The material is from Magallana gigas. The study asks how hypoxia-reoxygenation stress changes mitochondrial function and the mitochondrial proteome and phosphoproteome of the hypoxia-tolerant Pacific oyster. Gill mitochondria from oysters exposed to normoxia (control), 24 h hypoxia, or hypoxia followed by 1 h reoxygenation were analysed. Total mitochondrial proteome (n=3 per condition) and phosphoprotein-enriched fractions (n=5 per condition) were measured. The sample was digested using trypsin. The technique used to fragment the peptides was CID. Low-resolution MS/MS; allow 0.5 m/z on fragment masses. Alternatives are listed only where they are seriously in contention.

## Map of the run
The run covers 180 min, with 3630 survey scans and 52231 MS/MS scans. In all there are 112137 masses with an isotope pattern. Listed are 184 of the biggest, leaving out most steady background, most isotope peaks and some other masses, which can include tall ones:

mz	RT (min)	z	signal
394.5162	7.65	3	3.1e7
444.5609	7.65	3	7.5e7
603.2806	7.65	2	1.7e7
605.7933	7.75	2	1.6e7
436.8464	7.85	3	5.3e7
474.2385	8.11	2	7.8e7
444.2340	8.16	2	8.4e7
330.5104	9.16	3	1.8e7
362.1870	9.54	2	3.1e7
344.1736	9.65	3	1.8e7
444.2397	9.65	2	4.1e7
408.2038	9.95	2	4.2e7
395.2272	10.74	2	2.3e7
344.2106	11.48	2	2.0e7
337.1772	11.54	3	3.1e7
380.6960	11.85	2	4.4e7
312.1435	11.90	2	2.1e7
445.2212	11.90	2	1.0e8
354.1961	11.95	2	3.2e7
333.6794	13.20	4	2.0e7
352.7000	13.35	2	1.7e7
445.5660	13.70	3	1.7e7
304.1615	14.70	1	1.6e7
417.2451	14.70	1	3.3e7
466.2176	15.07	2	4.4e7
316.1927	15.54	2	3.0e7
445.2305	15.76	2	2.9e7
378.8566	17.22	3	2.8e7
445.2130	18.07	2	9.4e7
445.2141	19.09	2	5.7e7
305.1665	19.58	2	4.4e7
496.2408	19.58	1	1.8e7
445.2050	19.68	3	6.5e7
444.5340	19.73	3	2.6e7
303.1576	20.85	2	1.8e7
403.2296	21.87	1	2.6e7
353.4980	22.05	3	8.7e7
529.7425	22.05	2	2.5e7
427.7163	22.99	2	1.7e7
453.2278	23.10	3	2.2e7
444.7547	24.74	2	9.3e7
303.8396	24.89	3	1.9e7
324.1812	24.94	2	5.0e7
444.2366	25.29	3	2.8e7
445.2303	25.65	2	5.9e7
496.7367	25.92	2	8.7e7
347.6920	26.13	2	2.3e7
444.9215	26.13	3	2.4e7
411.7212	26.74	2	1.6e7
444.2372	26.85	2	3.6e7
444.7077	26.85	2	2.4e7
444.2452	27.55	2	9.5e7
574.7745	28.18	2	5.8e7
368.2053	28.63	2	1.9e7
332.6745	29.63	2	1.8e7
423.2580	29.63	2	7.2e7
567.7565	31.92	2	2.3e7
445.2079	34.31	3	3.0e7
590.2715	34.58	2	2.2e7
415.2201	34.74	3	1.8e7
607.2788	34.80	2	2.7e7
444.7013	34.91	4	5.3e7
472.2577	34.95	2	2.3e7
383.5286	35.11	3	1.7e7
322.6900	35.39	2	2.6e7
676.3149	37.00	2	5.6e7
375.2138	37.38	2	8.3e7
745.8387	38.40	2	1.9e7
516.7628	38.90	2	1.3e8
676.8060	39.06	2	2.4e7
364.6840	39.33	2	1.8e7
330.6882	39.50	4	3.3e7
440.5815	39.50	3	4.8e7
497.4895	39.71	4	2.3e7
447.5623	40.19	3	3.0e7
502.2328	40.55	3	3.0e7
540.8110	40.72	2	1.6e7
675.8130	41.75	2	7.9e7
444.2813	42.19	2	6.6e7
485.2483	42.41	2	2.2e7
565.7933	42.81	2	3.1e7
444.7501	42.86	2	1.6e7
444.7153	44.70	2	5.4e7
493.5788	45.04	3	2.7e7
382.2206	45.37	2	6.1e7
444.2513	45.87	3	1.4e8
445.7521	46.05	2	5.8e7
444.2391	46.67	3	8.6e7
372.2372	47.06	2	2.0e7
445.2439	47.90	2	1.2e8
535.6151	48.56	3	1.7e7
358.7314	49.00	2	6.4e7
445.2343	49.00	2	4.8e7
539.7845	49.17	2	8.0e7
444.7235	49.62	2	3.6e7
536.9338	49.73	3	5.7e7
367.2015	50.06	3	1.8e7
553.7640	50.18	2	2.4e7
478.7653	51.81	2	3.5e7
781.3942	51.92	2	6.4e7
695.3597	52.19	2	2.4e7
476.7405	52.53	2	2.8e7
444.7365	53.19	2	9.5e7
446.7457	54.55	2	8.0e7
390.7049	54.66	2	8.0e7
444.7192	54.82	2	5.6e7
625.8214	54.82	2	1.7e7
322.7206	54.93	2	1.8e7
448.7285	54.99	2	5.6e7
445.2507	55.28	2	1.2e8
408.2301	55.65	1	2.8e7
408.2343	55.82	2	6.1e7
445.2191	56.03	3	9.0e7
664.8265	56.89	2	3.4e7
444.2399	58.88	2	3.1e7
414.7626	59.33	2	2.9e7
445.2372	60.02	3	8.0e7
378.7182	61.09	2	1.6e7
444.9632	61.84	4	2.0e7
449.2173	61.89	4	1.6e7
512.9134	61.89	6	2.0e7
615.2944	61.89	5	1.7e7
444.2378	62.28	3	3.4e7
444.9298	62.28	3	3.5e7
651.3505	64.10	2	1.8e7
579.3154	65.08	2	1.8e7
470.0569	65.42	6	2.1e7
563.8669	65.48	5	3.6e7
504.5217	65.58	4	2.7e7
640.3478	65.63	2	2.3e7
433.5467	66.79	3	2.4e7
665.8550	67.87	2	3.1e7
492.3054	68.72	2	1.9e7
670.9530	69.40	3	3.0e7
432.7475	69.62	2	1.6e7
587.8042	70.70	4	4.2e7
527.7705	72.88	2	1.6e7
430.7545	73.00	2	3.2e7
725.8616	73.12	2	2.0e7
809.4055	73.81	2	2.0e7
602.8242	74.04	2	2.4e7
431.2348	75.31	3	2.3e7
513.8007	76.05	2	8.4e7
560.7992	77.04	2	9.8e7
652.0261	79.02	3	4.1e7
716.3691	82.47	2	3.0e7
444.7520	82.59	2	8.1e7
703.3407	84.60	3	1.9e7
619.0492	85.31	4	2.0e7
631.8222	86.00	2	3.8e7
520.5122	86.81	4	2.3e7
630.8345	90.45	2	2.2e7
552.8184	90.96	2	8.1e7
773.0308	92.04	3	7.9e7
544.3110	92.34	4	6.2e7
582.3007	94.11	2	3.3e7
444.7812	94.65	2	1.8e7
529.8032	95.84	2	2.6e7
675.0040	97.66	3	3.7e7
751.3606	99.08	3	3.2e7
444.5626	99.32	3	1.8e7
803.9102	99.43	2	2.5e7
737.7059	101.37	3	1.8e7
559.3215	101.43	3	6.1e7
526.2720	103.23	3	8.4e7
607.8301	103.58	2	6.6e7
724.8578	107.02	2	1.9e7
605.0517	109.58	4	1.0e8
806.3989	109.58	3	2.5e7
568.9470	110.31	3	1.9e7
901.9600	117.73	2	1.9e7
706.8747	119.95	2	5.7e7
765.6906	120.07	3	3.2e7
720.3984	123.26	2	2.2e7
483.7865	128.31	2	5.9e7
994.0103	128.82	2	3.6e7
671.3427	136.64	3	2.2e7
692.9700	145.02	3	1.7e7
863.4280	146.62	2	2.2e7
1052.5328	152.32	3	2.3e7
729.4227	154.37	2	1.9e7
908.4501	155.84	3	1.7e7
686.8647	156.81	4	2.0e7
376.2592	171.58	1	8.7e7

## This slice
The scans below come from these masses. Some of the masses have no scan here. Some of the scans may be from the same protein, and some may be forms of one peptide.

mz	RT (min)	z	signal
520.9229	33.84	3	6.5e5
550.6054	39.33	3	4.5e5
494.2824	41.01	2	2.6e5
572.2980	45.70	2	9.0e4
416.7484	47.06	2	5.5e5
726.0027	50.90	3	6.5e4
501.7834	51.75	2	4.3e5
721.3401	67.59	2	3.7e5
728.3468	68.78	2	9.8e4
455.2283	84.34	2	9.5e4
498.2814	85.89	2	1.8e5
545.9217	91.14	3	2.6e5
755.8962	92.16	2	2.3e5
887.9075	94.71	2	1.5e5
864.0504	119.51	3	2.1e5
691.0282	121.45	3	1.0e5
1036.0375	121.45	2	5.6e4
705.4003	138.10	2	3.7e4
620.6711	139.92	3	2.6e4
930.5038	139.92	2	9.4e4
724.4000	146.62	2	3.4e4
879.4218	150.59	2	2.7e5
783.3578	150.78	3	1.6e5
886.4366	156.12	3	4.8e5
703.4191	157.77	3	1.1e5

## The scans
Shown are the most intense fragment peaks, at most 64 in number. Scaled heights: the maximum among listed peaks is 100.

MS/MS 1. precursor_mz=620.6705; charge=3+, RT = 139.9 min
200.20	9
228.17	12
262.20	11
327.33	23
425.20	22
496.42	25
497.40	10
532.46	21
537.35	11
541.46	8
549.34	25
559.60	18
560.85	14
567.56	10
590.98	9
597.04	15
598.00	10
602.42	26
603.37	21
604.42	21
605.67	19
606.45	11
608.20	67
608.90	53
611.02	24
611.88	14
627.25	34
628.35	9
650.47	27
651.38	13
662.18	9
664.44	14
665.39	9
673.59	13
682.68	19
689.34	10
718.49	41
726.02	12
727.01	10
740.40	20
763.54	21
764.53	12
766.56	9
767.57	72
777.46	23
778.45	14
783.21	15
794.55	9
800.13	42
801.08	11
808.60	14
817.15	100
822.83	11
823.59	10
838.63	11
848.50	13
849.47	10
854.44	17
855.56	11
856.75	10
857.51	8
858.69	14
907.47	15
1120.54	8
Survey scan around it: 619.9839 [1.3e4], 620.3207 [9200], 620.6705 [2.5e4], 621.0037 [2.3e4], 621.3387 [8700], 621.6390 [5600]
First choice: NIVPILLDQNIMAYDK (0.99)
Source protein: Syntaxin-binding protein 1 (A0A8W8LF28, Magallana gigas)
Fragment assignments: 200.20: a2+, 228.17: b2+, 262.20: y2+, 327.33: b3+, 425.20: y3+, 496.42: y4+, 497.40: y4+ iso1, 537.35: b5+, 549.34: y9++, 560.85: b10++, 627.25: y5+, 628.35: y5+ iso1, 650.47: b6+, 651.38: b6+ iso1, 718.49: b13++, 740.40: y6+, 763.54: b7+, 764.53: b7+ iso1, 767.57: y13++, 800.13: b14++, 817.15: y14++, 848.50: b15-H2O++, 854.44: y7+, 855.56: y7+ iso1, 1120.54: b10+

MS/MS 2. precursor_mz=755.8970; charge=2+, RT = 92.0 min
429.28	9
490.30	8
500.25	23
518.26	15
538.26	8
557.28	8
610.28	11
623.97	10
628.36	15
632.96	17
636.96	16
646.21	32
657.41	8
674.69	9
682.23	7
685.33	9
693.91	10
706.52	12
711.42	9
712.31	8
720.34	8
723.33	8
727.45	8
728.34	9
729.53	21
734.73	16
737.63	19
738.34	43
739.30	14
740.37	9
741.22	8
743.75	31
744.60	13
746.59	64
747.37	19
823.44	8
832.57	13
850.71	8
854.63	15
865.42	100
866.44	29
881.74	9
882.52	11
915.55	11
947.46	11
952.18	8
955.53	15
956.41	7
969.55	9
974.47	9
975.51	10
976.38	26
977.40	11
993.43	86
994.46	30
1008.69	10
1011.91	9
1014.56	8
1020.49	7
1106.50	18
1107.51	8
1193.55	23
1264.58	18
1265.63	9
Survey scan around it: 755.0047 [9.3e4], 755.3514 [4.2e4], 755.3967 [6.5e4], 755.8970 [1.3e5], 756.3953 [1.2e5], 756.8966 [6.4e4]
First choice: VFASIQPTEYIDK (0.90)
Source protein: Rap guanine nucleotide exchange factor 2 (A0A8W8MXJ8, Magallana gigas)
Fragment assignments: 490.30: a5+, 500.25: b5-H2O+, 518.26: b5+, 538.26: y4+, 628.36: b6-H2O+, 632.96: y11++, 646.21: b6+, 706.52: y12++, 746.59: p-H2O++, 865.42: y7+, 866.44: y7+ iso1, 955.53: b9-H2O+, 976.38: y8-NH3+, 977.40: y8-NH3+ iso1, 993.43: y8+, 994.46: y8+ iso1, 1106.50: y9+, 1107.51: y9+ iso1, 1193.55: y10+, 1264.58: y11+, 1265.63: y11+ iso1

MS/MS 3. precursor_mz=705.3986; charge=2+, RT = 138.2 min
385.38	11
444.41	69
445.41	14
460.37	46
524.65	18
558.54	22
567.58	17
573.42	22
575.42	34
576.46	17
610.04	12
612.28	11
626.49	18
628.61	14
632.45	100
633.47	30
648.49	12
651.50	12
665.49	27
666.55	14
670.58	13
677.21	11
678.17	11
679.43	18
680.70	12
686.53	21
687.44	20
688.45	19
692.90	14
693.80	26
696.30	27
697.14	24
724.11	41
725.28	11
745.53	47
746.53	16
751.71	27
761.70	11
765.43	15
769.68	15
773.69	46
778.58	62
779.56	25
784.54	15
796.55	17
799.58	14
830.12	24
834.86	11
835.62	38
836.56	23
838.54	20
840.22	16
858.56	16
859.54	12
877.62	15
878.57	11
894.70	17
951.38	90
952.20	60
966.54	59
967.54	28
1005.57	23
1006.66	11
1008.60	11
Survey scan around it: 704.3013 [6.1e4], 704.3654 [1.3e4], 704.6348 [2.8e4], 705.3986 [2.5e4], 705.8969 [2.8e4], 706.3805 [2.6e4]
First choice: YLQFLLGMPSIK (0.99)
Source protein: Putative asparaginyl-tRNA synthetase, mitochondrial (CGI_10014704, K1QJZ0, Magallana gigas)
Fragment assignments: 444.41: y4+, 445.41: y4+ iso1, 567.58: y10++, 575.42: y5+, 576.46: y5+ iso1, 632.45: y6+, 633.47: y6+ iso1, 648.49: b5-NH3+, 665.49: b5+, 666.55: b5+ iso1, 745.53: y7+, 746.53: y7+ iso1, 778.58: b6+, 779.56: b6+ iso1, 835.62: b7+, 836.56: b7+ iso1, 858.56: y8+, 966.54: b8+, 967.54: b8+ iso1, 1005.57: y9+, 1006.66: y9+ iso1

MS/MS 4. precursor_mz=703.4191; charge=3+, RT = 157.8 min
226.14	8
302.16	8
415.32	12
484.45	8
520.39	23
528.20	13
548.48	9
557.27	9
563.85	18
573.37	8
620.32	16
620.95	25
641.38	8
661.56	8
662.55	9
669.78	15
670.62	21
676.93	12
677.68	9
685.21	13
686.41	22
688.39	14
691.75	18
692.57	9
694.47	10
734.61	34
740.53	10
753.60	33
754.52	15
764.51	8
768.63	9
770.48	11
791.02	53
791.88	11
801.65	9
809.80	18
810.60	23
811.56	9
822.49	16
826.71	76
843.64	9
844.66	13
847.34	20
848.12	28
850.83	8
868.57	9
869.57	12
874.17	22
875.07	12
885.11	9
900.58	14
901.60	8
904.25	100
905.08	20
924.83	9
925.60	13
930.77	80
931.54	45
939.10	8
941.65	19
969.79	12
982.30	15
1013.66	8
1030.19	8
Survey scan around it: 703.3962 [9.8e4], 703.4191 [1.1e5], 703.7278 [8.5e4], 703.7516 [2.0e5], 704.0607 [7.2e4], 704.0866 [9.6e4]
First choice: LREEILNVQLDVLEALIK (0.90)
Source protein: 1-phosphatidylinositol 4-kinase (CGI_10012522, K1QWM1, Magallana gigas)
Fragment assignments: 484.45: b8++, 528.20: b4+, 548.48: b9++, 573.37: y5+, 620.95: y11++, 641.38: b5+, 662.55: b11++, 686.41: y6+, 734.61: y13++, 768.63: b13++, 791.02: y14++, 868.57: b7+ or b15++, 900.58: y8+, 901.60: y8+ iso1, 1013.66: y9+

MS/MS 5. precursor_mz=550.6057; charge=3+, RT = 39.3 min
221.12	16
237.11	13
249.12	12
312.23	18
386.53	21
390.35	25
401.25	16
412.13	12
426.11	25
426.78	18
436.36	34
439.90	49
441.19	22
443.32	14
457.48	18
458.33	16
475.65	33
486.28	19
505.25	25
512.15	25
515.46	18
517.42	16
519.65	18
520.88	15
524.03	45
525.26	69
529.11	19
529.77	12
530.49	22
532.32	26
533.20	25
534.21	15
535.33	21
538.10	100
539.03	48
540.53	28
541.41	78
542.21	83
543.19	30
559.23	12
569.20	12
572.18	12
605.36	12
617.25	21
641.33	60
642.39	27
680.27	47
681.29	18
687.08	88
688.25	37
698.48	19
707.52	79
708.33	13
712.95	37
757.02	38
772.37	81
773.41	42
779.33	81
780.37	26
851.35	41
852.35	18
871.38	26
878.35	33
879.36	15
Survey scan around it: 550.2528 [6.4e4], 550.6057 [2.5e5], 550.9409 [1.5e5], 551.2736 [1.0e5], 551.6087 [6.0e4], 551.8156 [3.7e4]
First choice: HVEEGQVVMVTEHR (0.99)
Source protein: Rap guanine nucleotide exchange factor 2 (A0A8W8MXJ8, Magallana gigas)
Fragment assignments: 221.12: y3++, 237.11: b2+, 312.23: y2+, 390.35: b7++, 436.36: y7++, 439.90: b8++, 441.19: y3+, 542.21: y4+, 543.19: y4+ iso1, 605.36: b11++, 641.33: y5+, 642.39: y5+ iso1, 680.27: b6+, 681.29: b6+ iso1, 707.52: y12++, 757.02: y13++, 772.37: y6+, 773.41: y6+ iso1, 779.33: b7+, 780.37: b7+ iso1, 871.38: y7+, 878.35: b8+, 879.36: b8+ iso1

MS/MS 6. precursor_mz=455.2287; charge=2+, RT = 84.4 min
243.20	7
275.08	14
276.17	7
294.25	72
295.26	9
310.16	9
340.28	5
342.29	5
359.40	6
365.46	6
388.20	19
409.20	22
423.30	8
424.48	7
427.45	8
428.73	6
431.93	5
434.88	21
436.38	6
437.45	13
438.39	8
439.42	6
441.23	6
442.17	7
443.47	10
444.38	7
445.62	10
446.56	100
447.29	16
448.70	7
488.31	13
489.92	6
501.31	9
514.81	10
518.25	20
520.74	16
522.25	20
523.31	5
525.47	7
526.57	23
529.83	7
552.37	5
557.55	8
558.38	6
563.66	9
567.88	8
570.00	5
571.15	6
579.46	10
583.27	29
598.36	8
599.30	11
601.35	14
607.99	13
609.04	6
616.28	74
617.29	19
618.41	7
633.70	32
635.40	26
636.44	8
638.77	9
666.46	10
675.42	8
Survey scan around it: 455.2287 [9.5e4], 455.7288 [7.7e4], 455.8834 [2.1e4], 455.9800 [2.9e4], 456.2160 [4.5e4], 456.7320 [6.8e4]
First choice: C[+57.0215]NLLDFK (0.95)
Source protein: Rap guanine nucleotide exchange factor 2 (A0A8W8MXJ8, Magallana gigas)
Fragment assignments: 275.08: b2+, 294.25: y2+, 388.20: b3+, 409.20: y3+, 446.56: p-H2O++, 501.31: b4+, 522.25: y4+, 523.31: y4+ iso1, 598.36: b5-H2O+, 599.30: b5-NH3+, 616.28: b5+, 617.29: b5+ iso1, 635.40: y5+, 636.44: y5+ iso1

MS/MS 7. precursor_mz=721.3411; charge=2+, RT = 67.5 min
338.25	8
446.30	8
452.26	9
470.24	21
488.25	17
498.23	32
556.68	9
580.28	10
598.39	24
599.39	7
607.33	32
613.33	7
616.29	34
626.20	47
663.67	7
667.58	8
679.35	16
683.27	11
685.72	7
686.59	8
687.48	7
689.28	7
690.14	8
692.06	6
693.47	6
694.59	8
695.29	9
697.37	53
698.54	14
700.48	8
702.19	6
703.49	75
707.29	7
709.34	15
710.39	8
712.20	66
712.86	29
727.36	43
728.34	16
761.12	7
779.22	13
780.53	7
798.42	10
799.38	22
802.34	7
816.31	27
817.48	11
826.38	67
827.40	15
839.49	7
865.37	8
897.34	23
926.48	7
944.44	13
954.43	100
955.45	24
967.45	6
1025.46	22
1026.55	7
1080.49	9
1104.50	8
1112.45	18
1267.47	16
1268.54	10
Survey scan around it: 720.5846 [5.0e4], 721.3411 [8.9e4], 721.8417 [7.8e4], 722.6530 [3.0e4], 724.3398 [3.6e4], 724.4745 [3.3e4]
First choice: DLTSAGAVTQC[+57.0215]YR (0.99)
Source protein: 60S ribosomal protein L18a (CGI_10026412, K1RDM2, Magallana gigas)
Fragment assignments: 338.25: y2+, 470.24: b5-H2O+, 488.25: b5+, 498.23: y3+, 556.68: y10++, 598.39: y11-H2O++ or b7-H2O+, 607.33: y11++, 616.29: b7+, 626.20: y4+, 697.37: b8-H2O+, 698.54: b8-H2O+ iso1, 709.34: y5-H2O+, 710.39: y5-H2O+ iso1, 712.20: p-H2O++, 727.36: y5+, 728.34: y5+ iso1, 798.42: b9-H2O+, 816.31: b9+, 817.48: b9+ iso1, 826.38: y6+, 827.40: y6+ iso1, 897.34: y7+, 926.48: b10-H2O+, 944.44: b10+, 954.43: y8+, 955.45: y8+ iso1, 1025.46: y9+, 1026.55: y9+ iso1, 1104.50: b11+, 1112.45: y10+, 1267.47: b12+, 1268.54: b12+ iso1

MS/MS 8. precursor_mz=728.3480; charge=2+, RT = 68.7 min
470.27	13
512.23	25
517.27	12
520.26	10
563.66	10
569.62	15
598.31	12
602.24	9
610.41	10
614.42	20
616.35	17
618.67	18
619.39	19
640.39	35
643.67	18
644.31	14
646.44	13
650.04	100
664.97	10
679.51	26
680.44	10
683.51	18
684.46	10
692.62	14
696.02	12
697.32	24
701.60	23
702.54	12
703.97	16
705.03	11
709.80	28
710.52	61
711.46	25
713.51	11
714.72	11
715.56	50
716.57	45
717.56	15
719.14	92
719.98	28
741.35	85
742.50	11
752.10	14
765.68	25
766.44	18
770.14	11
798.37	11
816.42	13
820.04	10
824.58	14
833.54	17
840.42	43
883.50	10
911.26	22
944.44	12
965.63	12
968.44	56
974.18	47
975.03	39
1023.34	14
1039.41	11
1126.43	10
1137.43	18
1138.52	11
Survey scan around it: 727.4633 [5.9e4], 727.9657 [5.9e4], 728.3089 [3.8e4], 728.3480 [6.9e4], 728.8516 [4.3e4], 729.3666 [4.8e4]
Against scan 7, this peptide measures about 14.01 Da heavier. The peaks in common include that scan's b7+, b9+ and b10+. Shifted by that mass: scan 7's y3+ to 512.23, y4+ to 640.39, y5+ to 741.35, y6+ to 840.42, y8+ to 968.44.
First choice: DLTSAGAVTQC[+71.0371]YR (0.70); or something else (0.30)
Source protein: 60S ribosomal protein L18a (CGI_10026412, K1RDM2, Magallana gigas), if the peptide is right
Fragment assignments: 470.27: b5-H2O+, 512.23: y3+, 520.26: y9++, 598.31: b7-H2O+, 614.42: y11++, 616.35: b7+, 640.39: y4+, 697.32: b8-H2O+, 719.14: p-H2O++, 741.35: y5+, 742.50: y5+ iso1, 798.37: b9-H2O+, 816.42: b9+, 840.42: y6+, 944.44: b10+, 968.44: y8+, 1039.41: y9+, 1126.43: y10+

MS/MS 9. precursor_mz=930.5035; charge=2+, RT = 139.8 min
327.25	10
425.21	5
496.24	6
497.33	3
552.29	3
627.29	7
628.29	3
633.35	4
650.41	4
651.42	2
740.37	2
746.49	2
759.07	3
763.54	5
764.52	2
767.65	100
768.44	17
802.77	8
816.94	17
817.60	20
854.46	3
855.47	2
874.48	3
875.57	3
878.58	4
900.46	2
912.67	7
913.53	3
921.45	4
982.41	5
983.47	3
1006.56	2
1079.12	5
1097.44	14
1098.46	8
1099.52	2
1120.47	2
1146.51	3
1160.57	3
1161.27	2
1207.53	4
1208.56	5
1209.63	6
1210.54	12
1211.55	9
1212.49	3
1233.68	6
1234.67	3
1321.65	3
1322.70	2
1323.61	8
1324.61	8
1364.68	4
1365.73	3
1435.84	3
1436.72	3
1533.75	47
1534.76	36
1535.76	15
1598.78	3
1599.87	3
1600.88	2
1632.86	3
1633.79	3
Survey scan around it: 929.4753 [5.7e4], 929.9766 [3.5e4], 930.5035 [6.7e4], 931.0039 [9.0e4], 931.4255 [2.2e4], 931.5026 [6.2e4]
Same neutral mass as scan 1, at another charge and at about the same time. The peaks in common include scan 1's b10+, y3+, y4+, y5+, y6+, y7+, y13++ and y14++.
First choice: NIVPILLDQNIMAYDK (0.99)
Source protein: Syntaxin-binding protein 1 (A0A8W8LF28, Magallana gigas)
Fragment assignments: 327.25: b3+, 425.21: y3+, 496.24: y4+, 627.29: y5+, 628.29: y5+ iso1, 633.35: b6-NH3+, 650.41: b6+, 740.37: y6+, 746.49: b7-NH3+, 763.54: b7+, 764.52: b7+ iso1, 767.65: y13++, 816.94: y14++, 854.46: y7+, 855.47: y7+ iso1, 878.58: b8+, 921.45: p-H2O++, 982.41: y8+, 983.47: y8+ iso1, 1006.56: b9+, 1097.44: y9+, 1098.46: y9+ iso1, 1120.47: b10+, 1210.54: y10+, 1211.55: y10+ iso1, 1233.68: b11+, 1234.67: b11+ iso1, 1323.61: y11+, 1324.61: y11+ iso1, 1364.68: b12+, 1365.73: b12+ iso1, 1435.84: b13+, 1436.72: y12+, 1533.75: y13+, 1534.76: y13+ iso1, 1598.78: b14+, 1632.86: y14+, 1633.79: y14+ iso1

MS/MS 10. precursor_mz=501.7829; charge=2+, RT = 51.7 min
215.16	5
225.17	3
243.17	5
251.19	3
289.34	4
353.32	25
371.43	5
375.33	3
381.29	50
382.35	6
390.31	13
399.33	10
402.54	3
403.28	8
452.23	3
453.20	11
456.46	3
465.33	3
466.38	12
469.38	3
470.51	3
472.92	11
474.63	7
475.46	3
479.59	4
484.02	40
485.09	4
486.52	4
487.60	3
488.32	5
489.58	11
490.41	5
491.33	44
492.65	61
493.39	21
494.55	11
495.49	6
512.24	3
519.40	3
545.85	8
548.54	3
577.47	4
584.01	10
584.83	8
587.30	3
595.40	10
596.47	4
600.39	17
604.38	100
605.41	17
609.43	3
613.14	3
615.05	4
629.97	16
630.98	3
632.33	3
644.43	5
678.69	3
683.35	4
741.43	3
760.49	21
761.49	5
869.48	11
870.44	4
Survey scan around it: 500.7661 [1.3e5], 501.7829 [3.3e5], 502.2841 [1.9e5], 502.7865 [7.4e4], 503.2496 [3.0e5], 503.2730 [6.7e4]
First choice: EIGVLTTNR (0.99)
Source protein: SH3 domain-containing protein (A0A8W8N5T3, Magallana gigas)
Fragment assignments: 215.16: a2+, 225.17: b2-H2O+, 243.17: b2+, 289.34: y2+, 390.31: y3+, 399.33: b4+, 491.33: y4+, 492.65: p-H2O++, 595.40: b6-H2O+, 596.47: b6-H2O+ iso1, 604.38: y5+, 605.41: y5+ iso1, 760.49: y7+, 761.49: y7+ iso1

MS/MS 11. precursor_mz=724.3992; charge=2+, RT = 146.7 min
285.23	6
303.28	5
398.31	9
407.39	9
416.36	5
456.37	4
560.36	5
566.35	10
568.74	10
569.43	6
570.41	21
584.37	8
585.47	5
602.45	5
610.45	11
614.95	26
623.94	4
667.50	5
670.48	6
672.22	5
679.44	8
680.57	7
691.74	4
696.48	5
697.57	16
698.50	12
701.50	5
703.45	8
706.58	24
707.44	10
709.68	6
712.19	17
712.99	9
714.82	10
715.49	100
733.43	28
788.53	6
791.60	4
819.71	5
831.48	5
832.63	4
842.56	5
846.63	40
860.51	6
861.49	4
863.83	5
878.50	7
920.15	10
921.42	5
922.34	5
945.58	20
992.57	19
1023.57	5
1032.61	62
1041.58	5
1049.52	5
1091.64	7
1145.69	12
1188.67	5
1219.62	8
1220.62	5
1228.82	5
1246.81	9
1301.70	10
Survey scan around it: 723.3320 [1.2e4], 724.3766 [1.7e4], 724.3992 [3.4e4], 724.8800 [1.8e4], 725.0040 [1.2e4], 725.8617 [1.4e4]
First choice: SNTISVLYYFLK (0.90)
Source protein: Thioredoxin domain-containing protein (A0A8W8HSJ8, Magallana gigas)
Fragment assignments: 285.23: b3-H2O+, 303.28: b3+, 398.31: b4-H2O+, 407.39: y3+, 416.36: b4+, 570.41: y4+, 584.37: b6-H2O+, 602.45: b6+, 614.95: y10-H2O++, 623.94: y10++, 697.57: b7-H2O+, 733.43: y5+, 846.63: y6+, 860.51: b8-H2O+, 878.50: b8+, 945.58: y7+, 1023.57: b9-H2O+, 1032.61: y8+, 1041.58: b9+, 1145.69: y9+, 1188.67: b10+, 1228.82: y10-H2O+, 1246.81: y10+, 1301.70: b11+

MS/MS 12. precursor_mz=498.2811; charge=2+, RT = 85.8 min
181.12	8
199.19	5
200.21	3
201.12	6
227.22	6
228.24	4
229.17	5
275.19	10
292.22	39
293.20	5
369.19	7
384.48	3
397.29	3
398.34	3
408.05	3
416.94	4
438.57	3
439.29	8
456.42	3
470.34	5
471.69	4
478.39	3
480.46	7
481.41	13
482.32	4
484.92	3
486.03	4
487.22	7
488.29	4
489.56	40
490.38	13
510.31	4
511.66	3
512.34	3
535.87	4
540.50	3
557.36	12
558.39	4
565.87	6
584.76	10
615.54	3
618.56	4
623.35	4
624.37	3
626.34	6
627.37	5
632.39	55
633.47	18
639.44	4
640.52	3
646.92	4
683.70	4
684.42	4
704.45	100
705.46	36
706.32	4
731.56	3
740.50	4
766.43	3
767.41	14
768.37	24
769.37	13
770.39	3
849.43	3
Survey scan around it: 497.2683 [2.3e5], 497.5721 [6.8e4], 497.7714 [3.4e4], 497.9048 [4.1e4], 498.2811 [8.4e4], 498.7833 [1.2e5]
First choice: YQFSPLLK (0.99)
Source protein: Rho guanine nucleotide exchange factor 12 (A0A8W8LA03, Magallana gigas)
Fragment assignments: 275.19: b2-NH3+, 292.22: b2+, 439.29: b3+, 470.34: y4+, 489.56: p-H2O++, 557.36: y5+, 558.39: y5+ iso1, 623.35: b5+, 704.45: y6+, 705.46: y6+ iso1, 849.43: b7+

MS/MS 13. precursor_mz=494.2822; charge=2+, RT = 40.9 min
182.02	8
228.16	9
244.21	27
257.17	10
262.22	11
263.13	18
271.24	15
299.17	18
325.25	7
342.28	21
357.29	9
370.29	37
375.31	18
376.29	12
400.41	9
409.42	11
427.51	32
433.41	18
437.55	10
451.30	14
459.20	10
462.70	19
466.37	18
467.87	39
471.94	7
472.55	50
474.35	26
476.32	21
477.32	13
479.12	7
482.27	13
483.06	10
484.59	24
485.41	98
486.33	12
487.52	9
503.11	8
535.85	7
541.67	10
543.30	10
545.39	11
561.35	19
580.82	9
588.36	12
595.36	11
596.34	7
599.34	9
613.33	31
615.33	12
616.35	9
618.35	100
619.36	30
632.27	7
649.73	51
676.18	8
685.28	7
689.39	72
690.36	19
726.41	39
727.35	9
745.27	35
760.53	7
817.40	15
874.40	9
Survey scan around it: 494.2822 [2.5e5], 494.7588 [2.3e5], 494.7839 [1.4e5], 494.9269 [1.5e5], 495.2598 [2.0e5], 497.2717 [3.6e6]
First choice: LGGAAGSVISR (0.99)
Source protein: Translocator protein (A0A8W8J4P6, Magallana gigas)
Fragment assignments: 228.16: b3+, 262.22: y2+, 271.24: a4+, 299.17: b4+, 370.29: b5+, 375.31: y3+, 409.42: y9++, 474.35: y4+, 485.41: p-H2O++, 543.30: y5-H2O+, 561.35: y5+, 595.36: b8-H2O+, 613.33: b8+, 618.35: y6+, 619.36: y6+ iso1, 689.39: y7+, 690.36: y7+ iso1, 726.41: b9+, 727.35: b9+ iso1, 760.53: y8+, 817.40: y9+, 874.40: y10+

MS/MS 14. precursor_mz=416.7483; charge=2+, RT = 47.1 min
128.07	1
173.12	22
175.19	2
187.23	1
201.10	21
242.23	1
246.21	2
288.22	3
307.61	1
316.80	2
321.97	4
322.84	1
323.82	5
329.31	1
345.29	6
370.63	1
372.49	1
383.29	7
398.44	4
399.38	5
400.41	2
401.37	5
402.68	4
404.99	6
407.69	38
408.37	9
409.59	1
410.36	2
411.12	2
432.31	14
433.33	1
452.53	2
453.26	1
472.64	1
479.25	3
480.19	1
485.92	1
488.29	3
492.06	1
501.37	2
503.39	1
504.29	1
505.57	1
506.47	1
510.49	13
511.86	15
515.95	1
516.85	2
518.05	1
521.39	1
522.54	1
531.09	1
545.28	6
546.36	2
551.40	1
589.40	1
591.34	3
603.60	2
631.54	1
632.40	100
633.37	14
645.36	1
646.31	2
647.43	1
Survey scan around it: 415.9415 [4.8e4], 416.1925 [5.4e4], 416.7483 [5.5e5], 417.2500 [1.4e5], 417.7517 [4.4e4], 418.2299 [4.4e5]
First choice: SISISVAR (0.90)
Fragment assignments: 173.12: a2+, 201.10: b2+, 246.21: y2+, 288.22: b3+, 316.80: y6++, 345.29: y3+, 383.29: b4-H2O+, 401.37: b4+, 407.69: p-H2O++, 432.31: y4+, 433.33: y4+ iso1, 488.29: b5+, 632.40: y6+, 633.37: y6+ iso1

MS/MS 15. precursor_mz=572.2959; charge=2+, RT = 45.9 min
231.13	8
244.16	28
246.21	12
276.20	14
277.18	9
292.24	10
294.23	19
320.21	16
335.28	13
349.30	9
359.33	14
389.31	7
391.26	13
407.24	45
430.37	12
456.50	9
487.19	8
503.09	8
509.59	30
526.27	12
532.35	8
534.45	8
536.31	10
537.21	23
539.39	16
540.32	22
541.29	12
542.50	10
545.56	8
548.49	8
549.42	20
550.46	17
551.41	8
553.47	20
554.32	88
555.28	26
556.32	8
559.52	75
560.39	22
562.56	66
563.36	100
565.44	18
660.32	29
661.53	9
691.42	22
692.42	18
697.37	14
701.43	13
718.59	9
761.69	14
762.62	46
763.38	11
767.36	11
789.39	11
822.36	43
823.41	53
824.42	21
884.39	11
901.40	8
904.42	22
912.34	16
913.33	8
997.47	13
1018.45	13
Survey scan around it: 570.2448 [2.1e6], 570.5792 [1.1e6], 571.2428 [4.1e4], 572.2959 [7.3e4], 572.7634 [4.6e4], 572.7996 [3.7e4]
First choice: [-17.0265]-QKDETEAVLK (0.99)
Source protein: Rho guanine nucleotide exchange factor 12 (A0A8W8LA03, Magallana gigas)
Fragment assignments: 359.33: y3+, 430.37: y4+, 559.52: y5+, 560.39: y5+ iso1, 563.36: p-H2O++, 660.32: y6+, 767.36: b7-H2O+, 789.39: y7+, 884.39: b8+, 904.42: y8+, 997.47: b9+

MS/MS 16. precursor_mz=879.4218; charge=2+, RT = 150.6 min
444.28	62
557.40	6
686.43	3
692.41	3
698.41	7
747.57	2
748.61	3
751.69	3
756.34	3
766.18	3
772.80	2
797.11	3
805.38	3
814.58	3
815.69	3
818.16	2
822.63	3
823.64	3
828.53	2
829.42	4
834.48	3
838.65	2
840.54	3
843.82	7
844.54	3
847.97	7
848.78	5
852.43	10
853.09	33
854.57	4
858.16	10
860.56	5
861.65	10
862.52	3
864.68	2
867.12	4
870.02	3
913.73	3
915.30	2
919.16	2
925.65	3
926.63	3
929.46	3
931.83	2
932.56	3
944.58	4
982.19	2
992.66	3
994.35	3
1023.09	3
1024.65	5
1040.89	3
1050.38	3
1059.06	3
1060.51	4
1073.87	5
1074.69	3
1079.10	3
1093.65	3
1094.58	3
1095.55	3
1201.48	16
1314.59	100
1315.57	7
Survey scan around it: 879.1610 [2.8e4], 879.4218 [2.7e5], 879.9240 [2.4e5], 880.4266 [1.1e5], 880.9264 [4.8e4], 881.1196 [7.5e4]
First choice: [+42.0106]-AELTQLMDQEIPDGR (0.99)
Source protein: SH3 domain-containing protein (A0A8W8N5T3, Magallana gigas)
Fragment assignments: 444.28: y4+, 686.43: y6+, 698.41: b6+, 829.42: b7+, 929.46: y8+, 944.58: b8+, 1060.51: y9+, 1201.48: b10+, 1314.59: b11+, 1315.57: b11+ iso1

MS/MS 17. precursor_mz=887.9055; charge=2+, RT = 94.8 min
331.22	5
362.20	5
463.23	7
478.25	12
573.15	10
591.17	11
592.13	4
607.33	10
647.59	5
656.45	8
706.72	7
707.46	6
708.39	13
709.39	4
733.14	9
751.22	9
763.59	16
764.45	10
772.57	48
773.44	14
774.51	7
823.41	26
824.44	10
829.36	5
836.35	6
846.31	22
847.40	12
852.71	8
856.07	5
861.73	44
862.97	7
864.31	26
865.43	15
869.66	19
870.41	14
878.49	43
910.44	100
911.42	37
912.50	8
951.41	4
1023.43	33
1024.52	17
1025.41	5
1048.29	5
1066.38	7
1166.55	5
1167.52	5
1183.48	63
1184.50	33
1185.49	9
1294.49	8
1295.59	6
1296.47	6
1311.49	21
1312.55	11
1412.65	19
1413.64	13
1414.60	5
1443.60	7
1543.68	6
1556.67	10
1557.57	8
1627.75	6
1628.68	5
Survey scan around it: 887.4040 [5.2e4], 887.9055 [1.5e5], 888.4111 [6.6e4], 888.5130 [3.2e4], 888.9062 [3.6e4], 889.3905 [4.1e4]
First choice: TEMTQC[+57.0215]ISDTEFLAK isolated at M+1 (0.90)
Source protein: Protein FAM73B (A0A8W8KT91, Magallana gigas)
Fragment assignments: 331.22: y3+, 362.20: b3+, 463.23: b4+, 478.25: y4+, 573.15: b5-H2O+, 591.17: b5+, 592.13: b5+ iso1, 607.33: y5+, 656.45: y11++, 706.72: y12++, 708.39: y6+, 709.39: y6+ iso1, 733.14: b6-H2O+, 751.22: b6+, 772.57: y13++, 823.41: y7+, 824.44: y7+ iso1, 836.35: a7+, 846.31: b7-H2O+, 847.40: b7-H2O+ iso1, 864.31: b7+, 865.43: b7+ iso1, 878.49: p-H2O++, 910.44: y8+, 911.42: y8+ iso1, 951.41: b8+, 1023.43: y9+, 1024.52: y9+ iso1, 1048.29: b9-H2O+, 1066.38: b9+, 1166.55: y10-NH3+, 1167.52: b10+, 1183.48: y10+, 1184.50: y10+ iso1, 1294.49: y11-NH3+, 1295.59: y11-NH3+ iso1, 1296.47: b11+, 1311.49: y11+, 1312.55: y11+ iso1, 1412.65: y12+, 1413.64: y12+ iso1, 1443.60: b12+, 1543.68: y13+, 1556.67: b13+, 1557.57: b13+ iso1, 1627.75: b14+, 1628.68: b14+ iso1

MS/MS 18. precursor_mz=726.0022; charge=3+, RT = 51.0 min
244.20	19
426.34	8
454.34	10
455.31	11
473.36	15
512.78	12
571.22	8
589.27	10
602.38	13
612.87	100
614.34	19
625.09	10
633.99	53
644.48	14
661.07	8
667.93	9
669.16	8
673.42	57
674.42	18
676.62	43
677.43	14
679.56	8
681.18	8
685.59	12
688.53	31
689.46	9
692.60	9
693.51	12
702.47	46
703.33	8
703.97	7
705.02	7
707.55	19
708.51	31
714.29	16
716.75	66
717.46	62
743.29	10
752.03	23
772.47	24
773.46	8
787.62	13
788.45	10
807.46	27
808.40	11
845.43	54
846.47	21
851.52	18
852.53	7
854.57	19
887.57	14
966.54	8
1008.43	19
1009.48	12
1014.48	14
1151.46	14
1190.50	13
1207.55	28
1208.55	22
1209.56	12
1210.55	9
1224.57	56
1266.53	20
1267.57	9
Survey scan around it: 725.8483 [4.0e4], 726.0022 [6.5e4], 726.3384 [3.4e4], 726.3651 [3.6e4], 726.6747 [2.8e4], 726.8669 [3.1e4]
First choice: YREEVETEDDHVAEAVQR isolated at M+1 (0.99)
Source protein: Thioredoxin domain-containing protein (A0A8W8HSJ8, Magallana gigas)
Fragment assignments: 454.34: b7++, 455.31: y4-H2O+ or y8++, 473.36: y4+, 512.78: y9++, 602.38: y5+, 633.99: b10++, 667.93: b17+++, 673.42: y6+, 674.42: y6+ iso1, 685.59: y12++, 693.51: b11-H2O++, 702.47: b11++, 752.03: b12++, 772.47: y7+, 773.46: y7+ iso1, 787.62: b13++, 887.57: b15++, 1151.46: b9+, 1266.53: b10+, 1267.57: b10+ iso1

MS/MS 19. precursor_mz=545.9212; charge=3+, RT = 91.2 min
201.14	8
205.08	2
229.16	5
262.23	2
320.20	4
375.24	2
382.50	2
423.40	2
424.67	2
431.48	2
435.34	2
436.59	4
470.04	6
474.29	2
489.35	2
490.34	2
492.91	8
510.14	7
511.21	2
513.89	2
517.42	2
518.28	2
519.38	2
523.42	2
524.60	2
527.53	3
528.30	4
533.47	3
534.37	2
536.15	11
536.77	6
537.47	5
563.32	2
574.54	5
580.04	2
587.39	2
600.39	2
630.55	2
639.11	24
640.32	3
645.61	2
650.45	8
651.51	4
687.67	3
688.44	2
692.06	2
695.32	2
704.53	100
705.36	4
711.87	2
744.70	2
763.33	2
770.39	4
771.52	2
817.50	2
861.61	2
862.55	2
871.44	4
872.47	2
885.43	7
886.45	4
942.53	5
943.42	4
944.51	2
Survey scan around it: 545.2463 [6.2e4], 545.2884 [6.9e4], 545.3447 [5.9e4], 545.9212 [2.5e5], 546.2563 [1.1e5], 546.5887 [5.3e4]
First choice: DIMEEAVDDKLDSR (0.99)
Source protein: Syntaxin-binding protein 1 (A0A8W8LF28, Magallana gigas)
Fragment assignments: 201.14: a2+, 229.16: b2+, 489.35: b4+, 490.34: y4+, 639.11: y11++, 704.53: y12++

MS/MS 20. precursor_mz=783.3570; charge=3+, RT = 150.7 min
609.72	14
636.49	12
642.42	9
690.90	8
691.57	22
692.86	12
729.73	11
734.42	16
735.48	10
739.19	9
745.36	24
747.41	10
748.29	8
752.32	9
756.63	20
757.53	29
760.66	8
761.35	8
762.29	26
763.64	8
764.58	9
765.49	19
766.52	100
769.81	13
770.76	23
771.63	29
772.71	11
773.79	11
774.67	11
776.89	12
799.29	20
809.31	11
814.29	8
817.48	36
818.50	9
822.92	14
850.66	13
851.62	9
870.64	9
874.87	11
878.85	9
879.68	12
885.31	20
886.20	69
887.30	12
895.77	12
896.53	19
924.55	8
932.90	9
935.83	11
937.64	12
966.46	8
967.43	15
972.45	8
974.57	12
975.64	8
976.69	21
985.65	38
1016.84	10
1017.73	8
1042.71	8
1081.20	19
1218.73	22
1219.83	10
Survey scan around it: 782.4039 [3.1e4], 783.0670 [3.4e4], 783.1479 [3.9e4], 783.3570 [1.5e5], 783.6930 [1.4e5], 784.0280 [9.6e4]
First choice: SGSFPDLIFC[+57.0215]SLQSGDGNSFGR (0.90)
Source protein: Thioredoxin domain-containing protein (A0A8W8HSJ8, Magallana gigas)
Fragment assignments: 692.86: y13++, 752.32: y7+, 766.52: y14++, 809.31: y8+, 817.48: b8+, 818.50: b8+ iso1, 822.92: y15++, 879.68: y16++, 896.53: y9+, 985.65: y18++ or b19++

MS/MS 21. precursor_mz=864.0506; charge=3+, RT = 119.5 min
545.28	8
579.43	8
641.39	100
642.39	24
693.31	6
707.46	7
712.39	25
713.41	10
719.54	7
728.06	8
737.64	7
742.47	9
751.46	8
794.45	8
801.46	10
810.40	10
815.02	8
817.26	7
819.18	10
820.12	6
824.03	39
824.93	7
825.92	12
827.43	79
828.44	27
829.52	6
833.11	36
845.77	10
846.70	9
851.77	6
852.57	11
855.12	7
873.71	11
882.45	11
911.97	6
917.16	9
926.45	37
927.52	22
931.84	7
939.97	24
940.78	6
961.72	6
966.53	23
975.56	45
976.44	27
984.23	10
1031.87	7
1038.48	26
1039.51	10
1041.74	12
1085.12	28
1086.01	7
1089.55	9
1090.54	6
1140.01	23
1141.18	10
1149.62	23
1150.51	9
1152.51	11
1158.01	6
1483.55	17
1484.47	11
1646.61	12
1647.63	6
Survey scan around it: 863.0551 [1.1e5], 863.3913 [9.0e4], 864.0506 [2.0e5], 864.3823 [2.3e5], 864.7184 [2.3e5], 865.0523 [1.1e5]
First choice: EYESDSYDFHDLYVDAPANIAR (0.99)
Source protein: NADH dehydrogenase [ubiquinone] 1 alpha subcomplex subunit 9, mitochondrial (A0A8W8N6W0, Magallana gigas)
Fragment assignments: 545.28: y10++, 641.39: y6+, 642.39: y6+ iso1, 693.31: b6-H2O+, 712.39: y7+, 713.41: y7+ iso1, 728.06: y13++, 742.47: b12-H2O++, 751.46: b12++, 801.46: y14++, 810.40: y8-NH3+, 824.03: b13-H2O++, 827.43: y8+, 828.44: y8+ iso1, 833.11: b13++, 882.45: b14++, 926.45: y9+, 927.52: y9+ iso1, 939.97: b15++, 966.53: b16-H2O++, 975.56: b16++, 984.23: y17++, 1041.74: y18++, 1085.12: y19++, 1089.55: y10+, 1090.54: y10+ iso1, 1149.62: y20++, 1483.55: b12-H2O+, 1484.47: b12-H2O+ iso1, 1646.61: b13-H2O+, 1647.63: b13-H2O+ iso1

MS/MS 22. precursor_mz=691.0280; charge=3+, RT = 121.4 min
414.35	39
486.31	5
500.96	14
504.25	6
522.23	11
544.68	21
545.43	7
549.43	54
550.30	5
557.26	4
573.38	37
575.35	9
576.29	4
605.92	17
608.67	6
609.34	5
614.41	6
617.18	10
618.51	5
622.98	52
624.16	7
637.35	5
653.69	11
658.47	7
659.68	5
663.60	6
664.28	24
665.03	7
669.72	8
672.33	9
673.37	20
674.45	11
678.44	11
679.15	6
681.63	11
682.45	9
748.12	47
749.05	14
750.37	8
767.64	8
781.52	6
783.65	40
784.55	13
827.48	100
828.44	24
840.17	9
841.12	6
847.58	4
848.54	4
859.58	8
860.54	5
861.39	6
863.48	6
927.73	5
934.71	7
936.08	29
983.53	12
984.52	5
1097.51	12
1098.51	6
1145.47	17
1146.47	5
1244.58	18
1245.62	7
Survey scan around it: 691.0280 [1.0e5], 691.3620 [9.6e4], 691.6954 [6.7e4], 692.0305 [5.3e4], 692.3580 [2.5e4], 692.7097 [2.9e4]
First choice: C[+57.0215]IITNMQNLGVPIIQDGGK (0.90)
Source protein: Syntaxin-binding protein 1 (A0A8W8LF28, Magallana gigas)
Fragment assignments: 414.35: y8++, 504.25: y5+, 544.68: b9++, 573.38: b10++, 605.92: y12++, 617.18: y6+, 622.98: b11++, 669.72: y13++, 827.48: y8+, 828.44: y8+ iso1, 861.39: b7+, 983.53: y10+, 984.52: y10+ iso1, 1145.47: b10+, 1146.47: b10+ iso1, 1244.58: b11+, 1245.62: b11+ iso1

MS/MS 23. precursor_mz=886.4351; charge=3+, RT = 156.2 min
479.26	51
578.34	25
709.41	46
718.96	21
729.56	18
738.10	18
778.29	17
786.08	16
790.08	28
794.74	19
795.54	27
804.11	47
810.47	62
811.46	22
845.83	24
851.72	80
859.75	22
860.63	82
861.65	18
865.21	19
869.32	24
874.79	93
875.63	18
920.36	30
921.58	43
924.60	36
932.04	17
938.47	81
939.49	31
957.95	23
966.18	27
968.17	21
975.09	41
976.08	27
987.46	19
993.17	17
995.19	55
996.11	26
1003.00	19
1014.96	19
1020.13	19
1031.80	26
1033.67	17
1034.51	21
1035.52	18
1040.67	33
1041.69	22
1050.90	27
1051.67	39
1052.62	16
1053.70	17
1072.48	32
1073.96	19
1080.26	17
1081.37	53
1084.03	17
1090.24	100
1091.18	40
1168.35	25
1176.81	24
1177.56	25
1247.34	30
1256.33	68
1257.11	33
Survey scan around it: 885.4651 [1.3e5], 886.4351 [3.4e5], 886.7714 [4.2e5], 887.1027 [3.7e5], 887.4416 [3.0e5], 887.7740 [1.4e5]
First choice: no peptide assigned

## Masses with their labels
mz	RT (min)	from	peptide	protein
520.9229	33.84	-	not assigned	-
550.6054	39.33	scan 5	HVEEGQVVMVTEHR	Rap guanine nucleotide exchange factor 2 (A0A8W8MXJ8)
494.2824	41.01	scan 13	LGGAAGSVISR	Translocator protein (A0A8W8J4P6)
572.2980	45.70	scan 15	[-17.0265]-QKDETEAVLK	Rho guanine nucleotide exchange factor 12 (A0A8W8LA03)
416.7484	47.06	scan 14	SISISVAR	-
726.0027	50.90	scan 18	YREEVETEDDHVAEAVQR isolated at M+1	Thioredoxin domain-containing protein (A0A8W8HSJ8)
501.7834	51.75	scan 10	EIGVLTTNR	SH3 domain-containing protein (A0A8W8N5T3)
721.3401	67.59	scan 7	DLTSAGAVTQC[+57.0215]YR	60S ribosomal protein L18a (K1RDM2)
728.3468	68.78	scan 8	DLTSAGAVTQC[+71.0371]YR (uncertain)	60S ribosomal protein L18a (K1RDM2), if the peptide is right
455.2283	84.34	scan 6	C[+57.0215]NLLDFK	Rap guanine nucleotide exchange factor 2 (A0A8W8MXJ8)
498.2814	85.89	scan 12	YQFSPLLK	Rho guanine nucleotide exchange factor 12 (A0A8W8LA03)
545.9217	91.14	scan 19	DIMEEAVDDKLDSR	Syntaxin-binding protein 1 (A0A8W8LF28)
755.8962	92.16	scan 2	VFASIQPTEYIDK	Rap guanine nucleotide exchange factor 2 (A0A8W8MXJ8)
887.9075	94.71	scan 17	TEMTQC[+57.0215]ISDTEFLAK isolated at M+1	Protein FAM73B (A0A8W8KT91)
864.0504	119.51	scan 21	EYESDSYDFHDLYVDAPANIAR	NADH dehydrogenase [ubiquinone] 1 alpha subcomplex subunit 9, mitochondrial (A0A8W8N6W0)
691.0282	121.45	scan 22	C[+57.0215]IITNMQNLGVPIIQDGGK	Syntaxin-binding protein 1 (A0A8W8LF28)
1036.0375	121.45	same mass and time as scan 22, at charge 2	C[+57.0215]IITNMQNLGVPIIQDGGK	Syntaxin-binding protein 1 (A0A8W8LF28)
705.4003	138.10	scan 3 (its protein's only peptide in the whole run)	YLQFLLGMPSIK	Putative asparaginyl-tRNA synthetase, mitochondrial (K1QJZ0) (rests on one peptide)
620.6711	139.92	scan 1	NIVPILLDQNIMAYDK	Syntaxin-binding protein 1 (A0A8W8LF28)
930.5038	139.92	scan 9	NIVPILLDQNIMAYDK	Syntaxin-binding protein 1 (A0A8W8LF28)
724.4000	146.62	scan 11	SNTISVLYYFLK	Thioredoxin domain-containing protein (A0A8W8HSJ8)
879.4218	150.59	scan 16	[+42.0106]-AELTQLMDQEIPDGR	SH3 domain-containing protein (A0A8W8N5T3)
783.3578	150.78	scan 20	SGSFPDLIFC[+57.0215]SLQSGDGNSFGR	Thioredoxin domain-containing protein (A0A8W8HSJ8)
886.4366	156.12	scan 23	not assigned	-
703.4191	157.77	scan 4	LREEILNVQLDVLEALIK	1-phosphatidylinositol 4-kinase (K1QWM1)

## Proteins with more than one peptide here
- Scans 1, 9, 19 and 22: 3 peptides of Syntaxin-binding protein 1 (A0A8W8LF28, Magallana gigas). These scans cover residues 385-400, 434-452 and 483-496 of its 593 residues.
- Scans 2, 5 and 6: 3 peptides of Rap guanine nucleotide exchange factor 2 (A0A8W8MXJ8, Magallana gigas). These scans cover residues 504-517, 734-740 and 996-1008 of its 1562 residues.
- Scans 10 and 16: 2 peptides of SH3 domain-containing protein (A0A8W8N5T3, Magallana gigas). These scans cover residues 2-16 and 108-116 of its 985 residues.
- Scans 11, 18 and 20: 3 peptides of Thioredoxin domain-containing protein (A0A8W8HSJ8, Magallana gigas). These scans cover residues 48-59, 407-424 and 702-723 of its 941 residues.
- Scans 12 and 15: 2 peptides of Rho guanine nucleotide exchange factor 12 (A0A8W8LA03, Magallana gigas). These scans cover residues 635-644 and 1253-1260 of its 1849 residues.